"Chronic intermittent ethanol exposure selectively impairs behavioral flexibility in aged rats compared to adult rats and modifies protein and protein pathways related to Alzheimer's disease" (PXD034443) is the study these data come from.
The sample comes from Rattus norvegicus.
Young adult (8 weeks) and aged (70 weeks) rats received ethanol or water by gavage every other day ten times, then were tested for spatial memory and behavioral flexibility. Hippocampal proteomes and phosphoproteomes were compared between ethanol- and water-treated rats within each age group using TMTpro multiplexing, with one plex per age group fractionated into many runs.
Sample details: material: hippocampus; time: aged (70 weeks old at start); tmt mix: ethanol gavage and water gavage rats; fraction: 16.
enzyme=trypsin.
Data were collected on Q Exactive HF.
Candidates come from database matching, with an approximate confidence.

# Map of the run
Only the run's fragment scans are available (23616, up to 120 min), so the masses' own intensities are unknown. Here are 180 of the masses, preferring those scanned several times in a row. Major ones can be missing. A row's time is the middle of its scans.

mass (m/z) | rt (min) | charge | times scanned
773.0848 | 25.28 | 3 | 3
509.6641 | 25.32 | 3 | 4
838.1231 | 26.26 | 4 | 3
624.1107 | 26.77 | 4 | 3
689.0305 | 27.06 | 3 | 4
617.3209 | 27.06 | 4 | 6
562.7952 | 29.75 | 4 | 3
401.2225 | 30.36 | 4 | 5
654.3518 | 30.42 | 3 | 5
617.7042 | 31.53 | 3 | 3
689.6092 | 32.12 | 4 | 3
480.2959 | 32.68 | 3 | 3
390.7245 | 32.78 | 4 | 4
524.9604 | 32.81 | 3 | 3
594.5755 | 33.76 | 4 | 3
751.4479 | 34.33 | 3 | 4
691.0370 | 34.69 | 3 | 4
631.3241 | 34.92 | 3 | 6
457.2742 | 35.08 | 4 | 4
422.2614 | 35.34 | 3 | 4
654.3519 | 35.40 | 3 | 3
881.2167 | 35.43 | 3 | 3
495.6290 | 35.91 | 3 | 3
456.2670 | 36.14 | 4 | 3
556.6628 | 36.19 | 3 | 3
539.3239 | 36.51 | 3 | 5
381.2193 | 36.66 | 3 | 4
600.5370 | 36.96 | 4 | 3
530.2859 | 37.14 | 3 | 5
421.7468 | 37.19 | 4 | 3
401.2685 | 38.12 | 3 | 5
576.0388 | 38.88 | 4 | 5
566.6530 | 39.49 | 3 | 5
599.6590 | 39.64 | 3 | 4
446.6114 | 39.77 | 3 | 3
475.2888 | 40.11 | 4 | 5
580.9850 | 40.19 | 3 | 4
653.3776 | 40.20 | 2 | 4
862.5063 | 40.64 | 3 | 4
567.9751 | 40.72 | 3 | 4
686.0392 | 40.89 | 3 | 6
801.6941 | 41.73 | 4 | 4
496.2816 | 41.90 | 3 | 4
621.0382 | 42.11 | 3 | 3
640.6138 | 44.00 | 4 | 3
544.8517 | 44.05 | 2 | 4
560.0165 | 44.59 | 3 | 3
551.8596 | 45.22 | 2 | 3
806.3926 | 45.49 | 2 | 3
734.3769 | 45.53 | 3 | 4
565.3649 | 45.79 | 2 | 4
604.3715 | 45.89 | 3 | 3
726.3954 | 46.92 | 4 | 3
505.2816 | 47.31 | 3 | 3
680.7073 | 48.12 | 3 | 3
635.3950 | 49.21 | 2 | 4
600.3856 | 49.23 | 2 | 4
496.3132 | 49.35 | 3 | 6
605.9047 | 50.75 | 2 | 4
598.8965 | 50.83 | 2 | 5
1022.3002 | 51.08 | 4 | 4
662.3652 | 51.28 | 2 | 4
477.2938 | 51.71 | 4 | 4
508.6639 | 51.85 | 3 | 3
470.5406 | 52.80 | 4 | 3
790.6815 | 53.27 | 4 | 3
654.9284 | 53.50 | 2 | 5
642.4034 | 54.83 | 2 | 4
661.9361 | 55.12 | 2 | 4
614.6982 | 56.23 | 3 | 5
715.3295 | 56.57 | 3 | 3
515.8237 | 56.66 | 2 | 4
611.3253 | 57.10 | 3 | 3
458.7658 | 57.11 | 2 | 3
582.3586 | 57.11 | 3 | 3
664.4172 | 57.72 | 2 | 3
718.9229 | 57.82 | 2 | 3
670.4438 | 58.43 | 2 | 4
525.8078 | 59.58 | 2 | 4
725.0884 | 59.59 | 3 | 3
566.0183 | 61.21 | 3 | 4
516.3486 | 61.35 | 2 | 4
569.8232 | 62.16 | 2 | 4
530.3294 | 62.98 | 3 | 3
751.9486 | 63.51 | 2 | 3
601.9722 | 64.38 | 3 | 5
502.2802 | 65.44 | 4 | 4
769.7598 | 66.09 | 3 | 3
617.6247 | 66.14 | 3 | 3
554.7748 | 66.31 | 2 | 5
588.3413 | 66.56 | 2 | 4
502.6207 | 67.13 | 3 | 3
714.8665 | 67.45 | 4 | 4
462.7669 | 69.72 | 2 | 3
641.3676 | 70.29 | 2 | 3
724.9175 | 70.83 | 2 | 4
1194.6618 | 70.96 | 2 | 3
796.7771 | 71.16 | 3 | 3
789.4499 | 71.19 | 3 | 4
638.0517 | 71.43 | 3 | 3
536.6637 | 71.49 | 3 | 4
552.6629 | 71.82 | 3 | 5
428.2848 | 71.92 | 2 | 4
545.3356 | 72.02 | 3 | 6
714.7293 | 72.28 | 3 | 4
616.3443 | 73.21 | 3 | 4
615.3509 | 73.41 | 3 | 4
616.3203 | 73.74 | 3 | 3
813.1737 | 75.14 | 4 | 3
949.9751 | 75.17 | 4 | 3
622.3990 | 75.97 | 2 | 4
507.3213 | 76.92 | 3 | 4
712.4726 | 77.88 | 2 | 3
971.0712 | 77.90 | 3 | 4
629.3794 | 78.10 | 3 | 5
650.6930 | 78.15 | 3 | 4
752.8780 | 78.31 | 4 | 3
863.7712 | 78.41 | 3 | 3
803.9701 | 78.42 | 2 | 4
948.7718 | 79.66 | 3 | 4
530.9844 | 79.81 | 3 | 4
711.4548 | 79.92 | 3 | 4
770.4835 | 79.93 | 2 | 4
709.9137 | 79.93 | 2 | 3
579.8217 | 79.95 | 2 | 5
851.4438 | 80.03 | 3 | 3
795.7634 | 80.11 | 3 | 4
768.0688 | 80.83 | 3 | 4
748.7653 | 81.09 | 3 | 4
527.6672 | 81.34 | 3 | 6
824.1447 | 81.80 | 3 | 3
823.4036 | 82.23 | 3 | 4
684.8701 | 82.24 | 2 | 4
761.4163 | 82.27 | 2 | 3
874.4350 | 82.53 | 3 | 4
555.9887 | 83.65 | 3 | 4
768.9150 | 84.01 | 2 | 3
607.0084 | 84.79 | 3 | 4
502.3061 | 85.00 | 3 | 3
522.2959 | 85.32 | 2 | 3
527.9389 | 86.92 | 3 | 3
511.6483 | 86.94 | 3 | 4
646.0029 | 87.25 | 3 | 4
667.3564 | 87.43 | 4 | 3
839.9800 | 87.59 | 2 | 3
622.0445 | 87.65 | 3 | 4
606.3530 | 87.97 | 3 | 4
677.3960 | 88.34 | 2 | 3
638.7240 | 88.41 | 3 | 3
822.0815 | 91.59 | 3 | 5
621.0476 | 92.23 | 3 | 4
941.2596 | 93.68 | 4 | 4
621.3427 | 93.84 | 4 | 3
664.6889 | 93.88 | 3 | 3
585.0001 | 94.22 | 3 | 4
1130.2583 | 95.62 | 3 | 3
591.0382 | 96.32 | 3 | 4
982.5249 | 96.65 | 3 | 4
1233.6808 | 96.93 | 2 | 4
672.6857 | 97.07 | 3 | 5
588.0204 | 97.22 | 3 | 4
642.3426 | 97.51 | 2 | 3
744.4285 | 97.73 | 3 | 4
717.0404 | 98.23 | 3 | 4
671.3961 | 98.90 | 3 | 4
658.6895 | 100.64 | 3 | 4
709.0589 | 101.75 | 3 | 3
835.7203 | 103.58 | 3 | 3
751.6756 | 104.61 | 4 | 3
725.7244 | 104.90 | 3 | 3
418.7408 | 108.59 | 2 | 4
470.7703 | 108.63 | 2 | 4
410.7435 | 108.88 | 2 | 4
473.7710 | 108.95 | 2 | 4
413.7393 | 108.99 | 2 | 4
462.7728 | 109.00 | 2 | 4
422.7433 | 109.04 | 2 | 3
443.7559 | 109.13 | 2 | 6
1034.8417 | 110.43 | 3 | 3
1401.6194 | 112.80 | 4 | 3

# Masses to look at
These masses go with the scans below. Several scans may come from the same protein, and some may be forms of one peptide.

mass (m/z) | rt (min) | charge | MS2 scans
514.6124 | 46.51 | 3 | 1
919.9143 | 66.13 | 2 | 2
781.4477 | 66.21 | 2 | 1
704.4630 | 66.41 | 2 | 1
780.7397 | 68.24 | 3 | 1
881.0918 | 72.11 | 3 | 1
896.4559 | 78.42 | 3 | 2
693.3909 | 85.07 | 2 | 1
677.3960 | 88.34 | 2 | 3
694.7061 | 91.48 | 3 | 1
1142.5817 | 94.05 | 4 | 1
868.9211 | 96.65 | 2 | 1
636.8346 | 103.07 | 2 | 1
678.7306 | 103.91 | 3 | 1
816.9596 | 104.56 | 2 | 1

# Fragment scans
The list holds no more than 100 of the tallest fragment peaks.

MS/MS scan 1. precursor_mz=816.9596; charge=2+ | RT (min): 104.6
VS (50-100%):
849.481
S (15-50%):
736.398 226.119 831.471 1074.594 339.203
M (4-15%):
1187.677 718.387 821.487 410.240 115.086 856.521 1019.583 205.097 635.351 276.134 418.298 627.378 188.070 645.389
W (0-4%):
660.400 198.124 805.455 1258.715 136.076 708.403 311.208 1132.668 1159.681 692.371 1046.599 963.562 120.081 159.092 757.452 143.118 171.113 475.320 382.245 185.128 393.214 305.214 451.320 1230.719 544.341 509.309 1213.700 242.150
Marked peaks: 849.48 (b5+); 736.40 (b4+); 226.12 (PQ internal); 831.47 (b5-H2O+); 1074.59 (b7+); 339.20 (LPQ internal); 1187.68 (b8+); 718.39 (b4-H2O+); 821.49 (a5+); 410.24 (PQLA internal); 205.10 (y1+); 635.35 (b3+); 276.13 (y2+); 418.30 (b1+); 198.12 (PQ-CO internal); 1258.72 (b9+); 708.40 (a4+); 1159.68 (a8+); 1046.60 (a7+); 159.09 (imm. W); 143.12 (AV-CO internal); 171.11 (AV internal); 475.32 (b2+); 185.13 (LA internal); 305.21 (cleaved tag); 1230.72 (a9+); 509.31 (PQLAV internal); 242.15 (QL internal)
Hits:
1. [+304.2071]-LGC[+57.0215]TLPQLAVAW: secure, 99%
From: Voltage-gated potassium channel subunit beta-1 (Kcnab1, P63144)

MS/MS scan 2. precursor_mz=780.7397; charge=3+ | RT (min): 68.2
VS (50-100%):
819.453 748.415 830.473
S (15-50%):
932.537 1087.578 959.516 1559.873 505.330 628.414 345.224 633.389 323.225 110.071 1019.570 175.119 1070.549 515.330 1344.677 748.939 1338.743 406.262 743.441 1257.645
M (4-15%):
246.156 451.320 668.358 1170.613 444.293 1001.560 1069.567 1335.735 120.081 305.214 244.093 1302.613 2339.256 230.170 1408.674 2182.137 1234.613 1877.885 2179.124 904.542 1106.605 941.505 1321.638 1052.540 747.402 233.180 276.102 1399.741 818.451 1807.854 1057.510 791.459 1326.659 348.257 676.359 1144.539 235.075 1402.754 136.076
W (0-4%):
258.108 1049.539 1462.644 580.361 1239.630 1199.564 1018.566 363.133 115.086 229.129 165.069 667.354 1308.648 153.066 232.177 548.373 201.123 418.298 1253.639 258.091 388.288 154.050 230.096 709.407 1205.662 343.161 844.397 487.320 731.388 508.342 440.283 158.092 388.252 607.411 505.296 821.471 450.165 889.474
Marked peaks: 819.45 (b5+); 748.42 (b4+); 830.47 (y8+); 932.54 (b6+); 1087.58 (y10+); 959.52 (y9+); 505.33 (b2+); 628.41 (y6+); 345.22 (y3+); 633.39 (b3+); 1019.57 (b7+); 175.12 (y1+); 1070.55 (y10-NH3+); 515.33 (y5+); 1344.68 (y13-CH4SO+); 406.26 (b1+); 743.44 (y7+); 1257.65 (y12-CH4SO+); 246.16 (y2+); 1170.61 (parent++); 444.29 (y4+); 1001.56 (b7-H2O+); 1069.57 (y10-H2O+); 305.21 (cleaved tag); 244.09 (QD internal); 1408.67 (y13+); 1234.61 (y11+); 904.54 (a6+); 1106.61 (b8+); 941.51 (y9-H2O+); 1321.64 (y12+); 276.10 (M[+15.9949]Q internal); 791.46 (a5+); 235.08 (SM[+15.9949] internal); 258.11 (QE internal); 363.13 (SM[+15.9949]Q internal); 229.13 (y2-NH3+); 201.12 (LS internal); 1253.64 (b9+); 343.16 (VQD internal); 487.32 (b2-H2O+); 731.39 (b4-NH3+); 158.09 (y1-NH3+); 450.17 (SSM[+15.9949]Q internal)
Hits:
1. [+304.2071]-TVQDALSSM[+15.9949]QESDIAVVAR: secure, 99%
From: Apolipoprotein C-III (Apoc3, A0ABK0LZU0)

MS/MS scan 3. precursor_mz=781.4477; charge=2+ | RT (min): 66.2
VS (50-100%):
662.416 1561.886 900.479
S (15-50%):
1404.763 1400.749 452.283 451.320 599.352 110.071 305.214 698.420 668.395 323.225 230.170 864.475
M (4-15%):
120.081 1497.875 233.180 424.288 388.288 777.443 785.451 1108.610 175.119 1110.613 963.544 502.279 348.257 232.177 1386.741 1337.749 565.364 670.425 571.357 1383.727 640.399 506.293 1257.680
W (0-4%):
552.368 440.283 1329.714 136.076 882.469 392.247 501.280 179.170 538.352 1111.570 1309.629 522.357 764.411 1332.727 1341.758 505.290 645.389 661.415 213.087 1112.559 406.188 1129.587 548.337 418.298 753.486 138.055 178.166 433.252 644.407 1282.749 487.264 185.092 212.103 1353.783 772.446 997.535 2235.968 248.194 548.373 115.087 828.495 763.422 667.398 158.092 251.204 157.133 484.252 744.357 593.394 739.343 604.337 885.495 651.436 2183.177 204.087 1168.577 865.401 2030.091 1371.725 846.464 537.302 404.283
Marked peaks: 662.42 (y3+); 1561.89 (parent+); 900.48 (b5+); 452.28 (b1+); 451.32 (y1+); 599.35 (b2+); 305.21 (cleaved tag); 698.42 (b3+); 864.48 (y5+); 120.08 (imm. F); 424.29 (a1+); 777.44 (y4+); 785.45 (b4+); 1110.61 (y7+); 963.54 (y6+); 565.36 (y2+); 670.43 (a3+); 571.36 (a2+); 882.47 (b5-H2O+); 1111.57 (b7+); 645.39 (y3-NH3+); 213.09 (DP internal); 548.34 (y2-NH3+); 644.41 (y3-H2O+); 185.09 (DP-CO internal); 212.10 (PN internal); 772.45 (parent-H2O++); 997.54 (b6+); 846.46 (y5-H2O+)
Hits:
1. [+304.2071]-FFVSDPNK[+304.2071]: secure, 99%
From: Tyrosine-protein phosphatase non-receptor type (Ptpn4, G3V6B9)

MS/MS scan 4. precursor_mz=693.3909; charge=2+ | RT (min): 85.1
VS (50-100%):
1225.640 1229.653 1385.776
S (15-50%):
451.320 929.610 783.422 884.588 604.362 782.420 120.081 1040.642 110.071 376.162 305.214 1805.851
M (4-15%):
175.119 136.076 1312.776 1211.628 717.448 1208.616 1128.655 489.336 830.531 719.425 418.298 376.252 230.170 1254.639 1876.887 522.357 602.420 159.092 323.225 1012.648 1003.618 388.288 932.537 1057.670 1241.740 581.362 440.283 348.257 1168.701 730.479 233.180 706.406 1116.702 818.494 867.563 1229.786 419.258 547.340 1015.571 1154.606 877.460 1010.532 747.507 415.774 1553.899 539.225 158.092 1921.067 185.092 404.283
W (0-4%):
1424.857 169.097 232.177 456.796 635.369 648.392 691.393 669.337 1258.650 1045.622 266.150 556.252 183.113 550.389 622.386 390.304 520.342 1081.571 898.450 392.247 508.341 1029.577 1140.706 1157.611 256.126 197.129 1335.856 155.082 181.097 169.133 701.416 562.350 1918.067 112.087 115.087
Marked peaks: 1385.78 (parent+); 604.36 (b3+); 782.42 (y5+); 376.16 (y2-NH3+); 305.21 (cleaved tag); 175.12 (y1+); 136.08 (imm. Y); 717.45 (b4+); 489.34 (b2+); 830.53 (b5+); 376.25 (b1+); 159.09 (imm. W); 348.26 (a1+); 1010.53 (y7+); 539.23 (y3-NH3+); 158.09 (y1-NH3+); 669.34 (y4+); 556.25 (y3+); 112.09 (imm. R-NH3)
Hits:
1. [+304.2071]-AIDLLYW[+31.9898]R: probable, 90%
From: Reticulon-1 (Rtn1, Q64548)

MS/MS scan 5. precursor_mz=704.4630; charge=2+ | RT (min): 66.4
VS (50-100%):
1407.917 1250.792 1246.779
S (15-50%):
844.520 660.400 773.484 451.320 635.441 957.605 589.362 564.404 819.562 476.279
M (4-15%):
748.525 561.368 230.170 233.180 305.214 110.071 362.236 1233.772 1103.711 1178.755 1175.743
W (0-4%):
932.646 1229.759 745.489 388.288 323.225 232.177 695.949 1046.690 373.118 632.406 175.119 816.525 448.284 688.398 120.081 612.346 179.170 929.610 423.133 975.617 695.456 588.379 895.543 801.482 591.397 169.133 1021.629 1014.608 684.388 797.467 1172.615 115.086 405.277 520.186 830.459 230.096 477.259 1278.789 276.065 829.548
Marked peaks: 1407.92 (parent+); 844.52 (b6+); 660.40 (b4+); 773.48 (b5+); 451.32 (y1+); 635.44 (y3+); 957.61 (b7+); 589.36 (b3+); 564.40 (y2+); 819.56 (y5+); 476.28 (b2+); 748.53 (y4+); 561.37 (a3+); 305.21 (cleaved tag); 362.24 (b1+); 932.65 (y6+); 745.49 (a5+); 695.95 (parent-NH3++); 1046.69 (y7+); 632.41 (a4+); 816.53 (a6+); 448.28 (a2+); 929.61 (a7+); 695.46 (parent-H2O++)
Hits:
1. [+304.2071]-GNIALAIK[+304.2071]: secure, 99%
From: Hydroxysteroid dehydrogenase-like protein 2 (Hsdl2, Q4V8F9)

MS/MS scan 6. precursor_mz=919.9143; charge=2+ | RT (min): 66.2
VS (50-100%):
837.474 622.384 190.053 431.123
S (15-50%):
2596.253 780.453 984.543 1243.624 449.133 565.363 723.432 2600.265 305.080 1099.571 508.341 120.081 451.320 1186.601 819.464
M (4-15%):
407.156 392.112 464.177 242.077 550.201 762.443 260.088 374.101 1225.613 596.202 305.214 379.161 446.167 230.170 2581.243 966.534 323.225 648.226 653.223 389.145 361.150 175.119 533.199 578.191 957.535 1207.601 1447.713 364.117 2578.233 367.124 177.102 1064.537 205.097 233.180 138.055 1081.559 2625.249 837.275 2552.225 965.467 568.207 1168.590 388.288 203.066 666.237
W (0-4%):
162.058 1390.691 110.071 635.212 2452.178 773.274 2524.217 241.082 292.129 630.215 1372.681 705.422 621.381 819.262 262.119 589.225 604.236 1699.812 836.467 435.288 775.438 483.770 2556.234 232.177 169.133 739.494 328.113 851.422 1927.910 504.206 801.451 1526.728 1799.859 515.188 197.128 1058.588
Marked peaks: 837.47 (y7+); 622.38 (y4+); 190.05 (b1+); 431.12 (b4-H2O+); 780.45 (y6+); 984.54 (y8+); 1243.62 (y11+); 449.13 (b4+); 565.36 (y3+); 723.43 (y5+); 305.08 (b2+); 1099.57 (y9+); 508.34 (y2+); 120.08 (imm. F); 451.32 (y1+); 1186.60 (y10+); 819.46 (y7-H2O+); 407.16 (DSGF internal); 392.11 (b3+); 242.08 (DSG-H2O internal); 762.44 (y6-H2O+); 260.09 (DSG internal); 374.10 (b3-H2O+); 1225.61 (y11-H2O+); 596.20 (b5+); 305.21 (cleaved tag); 966.53 (y8-H2O+); 653.22 (b6+); 578.19 (b5-H2O+); 1447.71 (y13+); 364.12 (a3+); 177.10 (GF-CO internal); 205.10 (GF internal); 1081.56 (y9-H2O+); 837.28 (b8-H2O+); 568.21 (a5+); 1168.59 (y10-H2O+); 203.07 (DS internal); 162.06 (a1+); 1390.69 (y12+); 635.21 (b6-H2O+); 241.08 (b2-CH4SO+); 292.13 (SGF internal); 1372.68 (y12-H2O+); 705.42 (y5-H2O+); 262.12 (GFG internal); 589.23 (b6-CH4SO+); 483.77 (y8-H2O++); 328.11 (b3-CH4SO+)
Hits:
1. [+42.0106]-M[+15.9949]DSGFGSDFGGTGGGK[+304.2071]: secure, 99%
From: Mitochondrial import inner membrane translocase subunit Tim13 (Timm13, P62076)

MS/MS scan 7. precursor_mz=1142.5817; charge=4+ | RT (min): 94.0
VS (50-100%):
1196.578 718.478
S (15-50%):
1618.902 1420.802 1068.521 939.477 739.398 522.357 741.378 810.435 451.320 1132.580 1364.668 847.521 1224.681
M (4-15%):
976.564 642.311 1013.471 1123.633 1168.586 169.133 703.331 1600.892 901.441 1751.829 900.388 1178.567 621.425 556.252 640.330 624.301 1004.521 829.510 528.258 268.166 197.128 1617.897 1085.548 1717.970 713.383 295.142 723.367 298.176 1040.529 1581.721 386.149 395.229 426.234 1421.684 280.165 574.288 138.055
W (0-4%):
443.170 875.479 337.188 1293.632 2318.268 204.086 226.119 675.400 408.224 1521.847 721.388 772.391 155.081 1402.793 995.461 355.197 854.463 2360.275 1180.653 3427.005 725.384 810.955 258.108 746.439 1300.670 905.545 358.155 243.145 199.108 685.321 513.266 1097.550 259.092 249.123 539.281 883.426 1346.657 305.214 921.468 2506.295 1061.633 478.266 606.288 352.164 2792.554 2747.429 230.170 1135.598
Marked peaks: 1196.58 (b8+); 718.48 (y4+); 1618.90 (y12+); 1420.80 (y10+); 1068.52 (b7+); 939.48 (b6+); 739.40 (b4+); 522.36 (y2+); 810.44 (b5+); 451.32 (y1+); 1132.58 (b8-CH4SO+); 1364.67 (b10+); 847.52 (y5+); 1224.68 (y8+); 976.56 (y6+); 1123.63 (y7+); 1168.59 (a8+); 169.13 (VP-CO internal); 703.33 (PVTFEE internal); 1600.89 (y12-H2O+); 1751.83 (b14+); 1178.57 (b8-H2O+); 621.43 (y3+); 556.25 (PAGC[+57.0215]GL internal); 640.33 (b3+); 1004.52 (b7-CH4SO+); 829.51 (y5-H2O+); 268.17 (LPG internal); 197.13 (VP internal); 1717.97 (y13+); 298.18 (VPT internal); 1040.53 (a7+); 1581.72 (b12+); 386.15 (PAGC[+57.0215] internal); 395.23 (VPTP internal); 426.23 (PGLSA internal); 1421.68 (b11+); 280.17 (VPT-H2O internal); 574.29 (PVTFE internal); 443.17 (PAGC[+57.0215]G internal); 875.48 (b6-CH4SO+); 1293.63 (b9+); 226.12 (QP internal); 675.40 (b4-CH4SO+); 1521.85 (y11+); 721.39 (b4-H2O+); 155.08 (PG internal); 1402.79 (y10-H2O+); 355.20 (PGLS internal); 258.11 (EQ internal); 746.44 (b5-CH4SO+); 1300.67 (b10-CH4SO+); 199.11 (PT internal); 513.27 (PGLSAS internal); 259.09 (EE internal); 249.12 (TF internal); 539.28 (b2+); 1346.66 (b10-H2O+); 305.21 (cleaved tag); 921.47 (b6-H2O+)
Hits:
1. [+304.2071]-SM[+15.9949]TVAEEQPAGC[+57.0215]GLSAGELPGLSASEVPTPVTFEEPVAK[+304.2071]: secure, 99%
From: Microtubule-associated protein (Map4, A0A8I5ZRQ1)

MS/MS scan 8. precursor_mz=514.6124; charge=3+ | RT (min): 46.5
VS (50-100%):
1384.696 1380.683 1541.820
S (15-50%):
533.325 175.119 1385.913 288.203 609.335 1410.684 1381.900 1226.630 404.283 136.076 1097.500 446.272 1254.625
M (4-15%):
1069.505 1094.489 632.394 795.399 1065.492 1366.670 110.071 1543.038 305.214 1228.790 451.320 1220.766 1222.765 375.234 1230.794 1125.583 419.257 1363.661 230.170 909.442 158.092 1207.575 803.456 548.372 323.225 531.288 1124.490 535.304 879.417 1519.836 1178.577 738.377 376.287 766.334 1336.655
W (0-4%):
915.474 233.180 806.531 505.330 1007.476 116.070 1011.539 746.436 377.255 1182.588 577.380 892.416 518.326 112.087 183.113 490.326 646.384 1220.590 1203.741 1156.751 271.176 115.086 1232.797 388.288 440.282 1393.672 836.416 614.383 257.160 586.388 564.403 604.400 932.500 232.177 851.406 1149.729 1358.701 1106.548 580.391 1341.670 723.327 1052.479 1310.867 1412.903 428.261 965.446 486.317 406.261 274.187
Marked peaks: 533.33 (b2+); 175.12 (y1+); 609.34 (y5+); 404.28 (b1+); 136.08 (imm. Y); 446.27 (y4+); 632.39 (b3+); 795.40 (y7+); 305.21 (cleaved tag); 375.23 (y3+); 909.44 (y8+); 158.09 (y1-NH3+); 803.46 (b5+); 738.38 (y6+); 376.29 (a1+); 915.47 (b6-NH3+); 505.33 (a2+); 746.44 (b4+); 892.42 (y8-NH3+); 112.09 (imm. R-NH3); 614.38 (b3-H2O+); 257.16 (y2-NH3+); 604.40 (a3+); 932.50 (b6+); 428.26 (y4-H2O+); 274.19 (y2+)
Hits:
1. [+304.2071]-VEVNGEYATVR as its M+1 isotope: probable, 90%
From: Tubulin-specific chaperone E (Tbce, Q5FVQ9)

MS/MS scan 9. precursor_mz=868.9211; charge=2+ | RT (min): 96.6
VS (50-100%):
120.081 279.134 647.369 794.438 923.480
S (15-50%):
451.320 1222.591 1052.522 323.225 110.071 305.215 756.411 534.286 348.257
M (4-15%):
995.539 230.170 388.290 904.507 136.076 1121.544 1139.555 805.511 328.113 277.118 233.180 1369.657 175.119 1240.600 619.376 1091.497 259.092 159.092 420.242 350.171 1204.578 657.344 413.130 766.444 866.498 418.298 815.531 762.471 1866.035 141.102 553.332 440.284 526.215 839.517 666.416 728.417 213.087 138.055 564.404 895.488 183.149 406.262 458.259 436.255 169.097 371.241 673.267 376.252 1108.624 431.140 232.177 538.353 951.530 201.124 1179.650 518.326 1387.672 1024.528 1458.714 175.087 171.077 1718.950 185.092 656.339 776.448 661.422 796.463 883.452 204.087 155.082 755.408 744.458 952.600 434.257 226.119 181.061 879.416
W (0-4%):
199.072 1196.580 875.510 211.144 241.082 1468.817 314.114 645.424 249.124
Marked peaks: 120.08 (imm. F); 279.13 (y2+); 647.37 (b3+); 794.44 (b4+); 923.48 (b5+); 1222.59 (b8-H2O+); 1052.52 (b6+); 305.22 (cleaved tag); 534.29 (b2+); 136.08 (imm. Y); 1121.54 (b7-H2O+); 1139.56 (b7+); 277.12 (FE internal); 1369.66 (b9-H2O+); 1240.60 (b8+); 619.38 (a3+); 259.09 (EE internal); 420.24 (b1+); 350.17 (y3+); 766.44 (a4+); 141.10 (AP-CO internal); 895.49 (a5+); 169.10 (AP internal); 1387.67 (b9+); 1024.53 (a6+); 1458.71 (b10+); 241.08 (EE-H2O internal); 249.12 (TF internal)
Hits:
1. [+304.2071]-DNLFEESTFAPY: secure, 99%
From: Reticulon-1 (Rtn1, Q64548)

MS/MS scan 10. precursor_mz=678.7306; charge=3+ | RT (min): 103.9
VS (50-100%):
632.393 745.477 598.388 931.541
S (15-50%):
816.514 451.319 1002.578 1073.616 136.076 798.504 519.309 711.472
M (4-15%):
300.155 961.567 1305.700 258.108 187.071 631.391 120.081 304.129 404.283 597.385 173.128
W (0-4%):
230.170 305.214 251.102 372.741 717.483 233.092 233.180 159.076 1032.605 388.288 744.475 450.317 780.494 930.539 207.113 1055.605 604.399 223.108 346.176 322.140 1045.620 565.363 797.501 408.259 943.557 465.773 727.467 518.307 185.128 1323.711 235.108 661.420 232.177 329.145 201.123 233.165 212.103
Marked peaks: 632.39 (b3+); 745.48 (b4+); 598.39 (y2+); 931.54 (b6+); 816.51 (b5+); 451.32 (y1+); 1002.58 (b7+); 1073.62 (b8+); 136.08 (imm. Y); 798.50 (y4+); 519.31 (b2+); 711.47 (y3+); 300.16 (IAD internal); 961.57 (y5+); 1305.70 (b10-H2O+); 258.11 (ADA internal); 187.07 (AD internal); 120.08 (imm. F); 304.13 (AYS-H2O internal); 404.28 (b1+); 173.13 (SI-CO internal); 305.21 (cleaved tag); 251.10 (YS internal); 717.48 (a4+); 233.09 (YS-H2O internal); 159.08 (AD-CO internal); 1032.61 (y6+); 780.49 (y4-H2O+); 207.11 (AY-CO internal); 1055.61 (b8-H2O+); 604.40 (a3+); 223.11 (YS-CO internal); 322.14 (AYS internal); 1045.62 (a8+); 943.56 (y5-H2O+); 727.47 (b4-H2O+); 185.13 (IA internal); 1323.71 (b10+); 235.11 (AY internal); 329.15 (ADAA internal); 201.12 (SI internal)
Hits:
1. [+304.2071]-VDIIADAAYSIFK[+304.2071]: secure, 99%
From: Hydroxysteroid dehydrogenase-like protein 2 (Hsdl2, Q4V8F9)

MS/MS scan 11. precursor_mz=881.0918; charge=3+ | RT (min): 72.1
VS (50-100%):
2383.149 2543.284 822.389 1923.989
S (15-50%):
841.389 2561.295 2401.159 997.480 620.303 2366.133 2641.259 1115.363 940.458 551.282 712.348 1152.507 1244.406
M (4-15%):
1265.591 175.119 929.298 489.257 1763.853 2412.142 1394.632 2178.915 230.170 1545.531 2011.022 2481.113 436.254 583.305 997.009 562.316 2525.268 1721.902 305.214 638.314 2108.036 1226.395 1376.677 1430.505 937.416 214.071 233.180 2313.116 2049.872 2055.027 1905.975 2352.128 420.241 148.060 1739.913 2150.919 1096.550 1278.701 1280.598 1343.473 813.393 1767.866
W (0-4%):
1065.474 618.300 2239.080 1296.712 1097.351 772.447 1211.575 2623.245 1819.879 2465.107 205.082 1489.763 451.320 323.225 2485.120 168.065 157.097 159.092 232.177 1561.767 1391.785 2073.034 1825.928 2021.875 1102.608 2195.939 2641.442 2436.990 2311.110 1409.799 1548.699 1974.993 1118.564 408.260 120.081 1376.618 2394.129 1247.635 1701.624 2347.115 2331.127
Marked peaks: 822.39 (y6+); 1923.99 (y13+); 620.30 (b3-H3PO4+); 2641.26 (parent+); 551.28 (b2+); 1152.51 (y9+); 1265.59 (y10+); 175.12 (y1+); 489.26 (y3+); 1394.63 (y11+); 436.25 (b1+); 997.01 (y14-H3PO4++); 1721.90 (b10-H3PO4+); 305.21 (cleaved tag); 2108.04 (y15-H3PO4+); 1376.68 (b6+); 937.42 (y7+); 2055.03 (b13-H3PO4+); 1905.98 (y13-H2O+); 1278.70 (b6-H3PO4+); 1065.47 (y8+); 618.30 (y4+); 1819.88 (b10+); 1489.76 (b7+); 159.09 (imm. W); 1391.79 (b7-H3PO4+); 408.26 (a1+); 120.08 (imm. F); 1376.62 (y11-H2O+); 1247.64 (b5+)
Hits:
1. [+304.2071]-MDS[+79.9663]PK[+304.2071]EISQDGFEWQR: probable, 95%
From: Microtubule-associated protein (Map4, A0A8I5ZRQ1)

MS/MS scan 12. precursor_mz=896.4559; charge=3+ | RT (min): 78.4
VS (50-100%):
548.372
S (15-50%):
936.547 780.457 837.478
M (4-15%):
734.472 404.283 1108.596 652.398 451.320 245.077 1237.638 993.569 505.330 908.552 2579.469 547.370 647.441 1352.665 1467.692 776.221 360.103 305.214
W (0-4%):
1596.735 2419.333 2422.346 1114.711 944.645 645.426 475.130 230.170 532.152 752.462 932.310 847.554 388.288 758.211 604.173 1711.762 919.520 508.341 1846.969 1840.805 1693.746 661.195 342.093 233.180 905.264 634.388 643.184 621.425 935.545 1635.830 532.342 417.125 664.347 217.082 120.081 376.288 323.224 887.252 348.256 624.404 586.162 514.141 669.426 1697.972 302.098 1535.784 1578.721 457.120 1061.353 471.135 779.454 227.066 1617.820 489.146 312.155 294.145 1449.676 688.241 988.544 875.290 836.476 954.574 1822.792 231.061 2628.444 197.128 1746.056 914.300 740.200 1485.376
Marked peaks: 548.37 (y2+); 936.55 (b6+); 780.46 (b4+); 837.48 (b5+); 734.47 (y4+); 404.28 (b1+); 1108.60 (b8+); 652.40 (b3+); 451.32 (y1+); 245.08 (DE internal); 1237.64 (b9+); 993.57 (b7+); 505.33 (b2+); 908.55 (a6+); 647.44 (y3+); 1352.67 (b10+); 1467.69 (b11+); 360.10 (DED internal); 305.21 (cleaved tag); 1596.74 (b12+); 475.13 (DEDD internal); 752.46 (a4+); 847.55 (y5+); 1711.76 (b13+); 919.52 (b6-NH3+); 1840.81 (b14+); 1693.75 (b13-H2O+); 342.09 (DED-H2O internal); 634.39 (b3-H2O+); 417.13 (GDED internal); 217.08 (DE-CO internal); 120.08 (imm. F); 376.29 (a1+); 624.40 (a3+); 302.10 (GDE internal); 1578.72 (b12-H2O+); 227.07 (DE-H2O internal); 489.15 (EDDE internal); 1449.68 (b11-H2O+); 1822.79 (b14-H2O+); 231.06 (DD internal); 197.13 (VP internal)
Hits:
1. [+304.2071]-VTFQGVGDEDDEDEISVPK[+304.2071]: secure, 99%
From: CD2 antigen cytoplasmic tail-binding protein 2 (Cd2bp2, F7FJA7)

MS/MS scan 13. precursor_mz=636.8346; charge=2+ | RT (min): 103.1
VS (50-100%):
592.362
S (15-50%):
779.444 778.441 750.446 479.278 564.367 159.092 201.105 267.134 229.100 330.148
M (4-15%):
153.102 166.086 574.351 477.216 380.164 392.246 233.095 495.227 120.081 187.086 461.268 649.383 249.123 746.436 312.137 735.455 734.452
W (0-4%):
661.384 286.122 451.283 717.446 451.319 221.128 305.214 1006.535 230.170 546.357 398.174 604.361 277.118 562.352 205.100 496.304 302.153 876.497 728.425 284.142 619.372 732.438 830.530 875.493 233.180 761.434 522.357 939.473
Marked peaks: 592.36 (b3+); 779.44 (b4+ isotope); 778.44 (b4+); 750.45 (a4+); 479.28 (b2+); 564.37 (a3+); 159.09 (imm. W); 201.11 (PM-CO internal); 267.13 (y2+); 229.10 (PM internal); 330.15 (PMT internal); 166.09 (y1+); 574.35 (b3-H2O+); 477.22 (y4-H2O+); 380.16 (y3-H2O+); 392.25 (b1+); 233.10 (MT internal); 495.23 (y4+); 120.08 (imm. F); 461.27 (b2-H2O+); 249.12 (y2-H2O+); 312.14 (PMT-H2O internal); 451.28 (a2+); 305.21 (cleaved tag); 1006.54 (b6+); 398.17 (y3+); 205.10 (MT-CO internal); 875.49 (b5+)
Hits:
1. [+304.2071]-SSLWPMTF: secure, 99%
From: NADH dehydrogenase [ubiquinone] iron-sulfur protein 7, mitochondrial (Ndufs7, F7ELE5)

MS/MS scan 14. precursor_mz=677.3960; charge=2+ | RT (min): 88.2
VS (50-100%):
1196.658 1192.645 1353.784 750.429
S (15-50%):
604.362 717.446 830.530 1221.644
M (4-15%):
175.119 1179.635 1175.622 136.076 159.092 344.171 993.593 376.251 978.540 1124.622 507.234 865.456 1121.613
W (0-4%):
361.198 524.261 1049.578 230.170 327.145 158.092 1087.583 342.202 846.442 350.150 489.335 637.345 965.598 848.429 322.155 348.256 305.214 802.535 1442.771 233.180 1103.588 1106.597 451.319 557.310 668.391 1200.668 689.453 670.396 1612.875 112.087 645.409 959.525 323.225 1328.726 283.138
Against scan 4, this peptide measures about 31.99 Da lighter. The peaks in common include that scan's b1+, b2+, b3+, b4+, b5+ and y1+. Moved by the same mass: that scan's y3+ to 524.26, y4+ to 637.35, y5+ to 750.43, y7+ to 978.54.
Marked peaks: 1353.78 (parent+); 750.43 (y5+); 604.36 (b3+); 717.45 (b4+); 830.53 (b5+); 175.12 (y1+); 136.08 (imm. Y); 159.09 (imm. W); 344.17 (y2-NH3+); 993.59 (b6+); 376.25 (b1+); 978.54 (y7+); 507.23 (y3-NH3+); 865.46 (y6+); 361.20 (y2+); 524.26 (y3+); 158.09 (y1-NH3+); 342.20 (IDL internal); 489.34 (b2+); 637.35 (y4+); 965.60 (a6+); 848.43 (y6-NH3+); 348.26 (a1+); 305.21 (cleaved tag); 802.54 (a5+); 668.39 (parent-H2O++); 689.45 (a4+); 112.09 (imm. R-NH3)
Hits:
1. [+304.2071]-AIDLLYWR: secure, 99%
From: Reticulon-1 (Rtn1, Q64548)

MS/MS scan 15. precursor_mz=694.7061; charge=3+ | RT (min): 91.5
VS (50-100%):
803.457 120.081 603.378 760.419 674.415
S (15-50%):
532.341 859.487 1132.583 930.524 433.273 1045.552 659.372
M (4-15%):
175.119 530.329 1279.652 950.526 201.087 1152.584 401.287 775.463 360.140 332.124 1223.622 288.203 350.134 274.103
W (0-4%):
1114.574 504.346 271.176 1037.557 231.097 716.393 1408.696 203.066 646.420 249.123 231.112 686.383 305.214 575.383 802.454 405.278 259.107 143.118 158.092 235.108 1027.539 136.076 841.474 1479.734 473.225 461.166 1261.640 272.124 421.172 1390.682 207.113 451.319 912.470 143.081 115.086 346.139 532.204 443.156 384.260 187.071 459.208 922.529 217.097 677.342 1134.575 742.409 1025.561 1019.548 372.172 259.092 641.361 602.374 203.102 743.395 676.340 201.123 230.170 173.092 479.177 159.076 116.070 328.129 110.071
Marked peaks: 803.46 (b5+); 120.08 (imm. F); 603.38 (b3+); 760.42 (y6+); 674.42 (b4+); 532.34 (b2+); 859.49 (y7+); 1132.58 (y10+); 930.52 (y8+); 433.27 (b1+); 1045.55 (y9+); 659.37 (y5+); 175.12 (y1+); 530.33 (y4+); 1279.65 (y11+); 950.53 (b6+); 201.09 (AE internal); 1152.58 (b8+); 401.29 (y3+); 775.46 (a5+); 360.14 (TEE internal); 332.12 (FSD-H2O internal); 1223.62 (b9+); 288.20 (y2+); 350.13 (FSD internal); 274.10 (SDA internal); 1114.57 (y10-H2O+); 504.35 (a2+); 271.18 (y2-NH3+); 1037.56 (b7+); 231.10 (TE internal); 1408.70 (y12+); 203.07 (SD internal); 646.42 (a4+); 305.21 (cleaved tag); 575.38 (a3+); 405.28 (a1+); 158.09 (y1-NH3+); 235.11 (FS internal); 1027.54 (y9-H2O+); 841.47 (y7-H2O+); 1479.73 (y13+); 473.23 (TEEI internal); 1261.64 (y11-H2O+); 272.12 (AAE internal); 421.17 (FSDA internal); 1390.68 (y12-H2O+); 207.11 (FS-CO internal); 143.08 (AA internal); 115.09 (AA-CO internal); 384.26 (y3-NH3+); 187.07 (DA internal); 459.21 (VTEE internal); 922.53 (a6+); 217.10 (FS-H2O internal); 1134.58 (b8-H2O+); 742.41 (y6-H2O+); 1019.55 (b7-H2O+); 259.09 (EE internal); 641.36 (y5-H2O+); 203.10 (TE-CO internal); 743.40 (y6-NH3+); 201.12 (VT internal); 173.09 (AE-CO internal); 479.18 (EFSD internal); 159.08 (DA-CO internal)
Hits:
1. [+304.2071]-QVAAEFSDAVTEEILR: secure, 99%
From: Prolyl 3-hydroxylase OGFOD1 (Ogfod1, A0ABK0M6J4)

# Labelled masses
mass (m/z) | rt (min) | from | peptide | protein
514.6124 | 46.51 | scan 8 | [+304.2071]-VEVNGEYATVR as its M+1 isotope | Tbce
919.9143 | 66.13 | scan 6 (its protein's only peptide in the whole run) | [+42.0106]-M[+15.9949]DSGFGSDFGGTGGGK[+304.2071] | Timm13 (rests on one peptide)
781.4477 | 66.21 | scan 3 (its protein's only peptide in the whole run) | [+304.2071]-FFVSDPNK[+304.2071] | Ptpn4 (rests on one peptide)
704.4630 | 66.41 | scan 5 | [+304.2071]-GNIALAIK[+304.2071] | Hsdl2
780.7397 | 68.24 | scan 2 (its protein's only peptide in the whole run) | [+304.2071]-TVQDALSSM[+15.9949]QESDIAVVAR | Apoc3 (rests on one peptide)
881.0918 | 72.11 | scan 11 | [+304.2071]-MDS[+79.9663]PK[+304.2071]EISQDGFEWQR | Map4
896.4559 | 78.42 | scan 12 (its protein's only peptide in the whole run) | [+304.2071]-VTFQGVGDEDDEDEISVPK[+304.2071] | Cd2bp2 (rests on one peptide)
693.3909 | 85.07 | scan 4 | [+304.2071]-AIDLLYW[+31.9898]R | Rtn1
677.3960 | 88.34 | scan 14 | [+304.2071]-AIDLLYWR | Rtn1
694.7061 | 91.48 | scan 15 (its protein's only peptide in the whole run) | [+304.2071]-QVAAEFSDAVTEEILR | Ogfod1 (rests on one peptide)
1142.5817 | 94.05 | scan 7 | [+304.2071]-SM[+15.9949]TVAEEQPAGC[+57.0215]GLSAGELPGLSASEVPTPVTFEEPVAK[+304.2071] | Map4
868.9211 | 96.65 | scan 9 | [+304.2071]-DNLFEESTFAPY | Rtn1
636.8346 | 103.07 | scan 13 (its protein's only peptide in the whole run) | [+304.2071]-SSLWPMTF | Ndufs7 (rests on one peptide)
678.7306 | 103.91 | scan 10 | [+304.2071]-VDIIADAAYSIFK[+304.2071] | Hsdl2
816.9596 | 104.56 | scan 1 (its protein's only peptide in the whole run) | [+304.2071]-LGC[+57.0215]TLPQLAVAW | Kcnab1 (rests on one peptide)

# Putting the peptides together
- Scans 4, 9 and 14: 2 peptides of Reticulon-1 (Rtn1, Q64548). These scans cover residues 250-261 and 590-597 of its 777 residues.
- Scans 5 and 10: 2 peptides of Hydroxysteroid dehydrogenase-like protein 2 (Hsdl2, Q4V8F9). These scans cover residues 221-233 and 505-512 of its 524 residues.
- Scans 7 and 11: 2 peptides of Microtubule-associated protein (Map4, A0A8I5ZRQ1). These scans cover residues 32-47 and 358-396 of its 904 residues.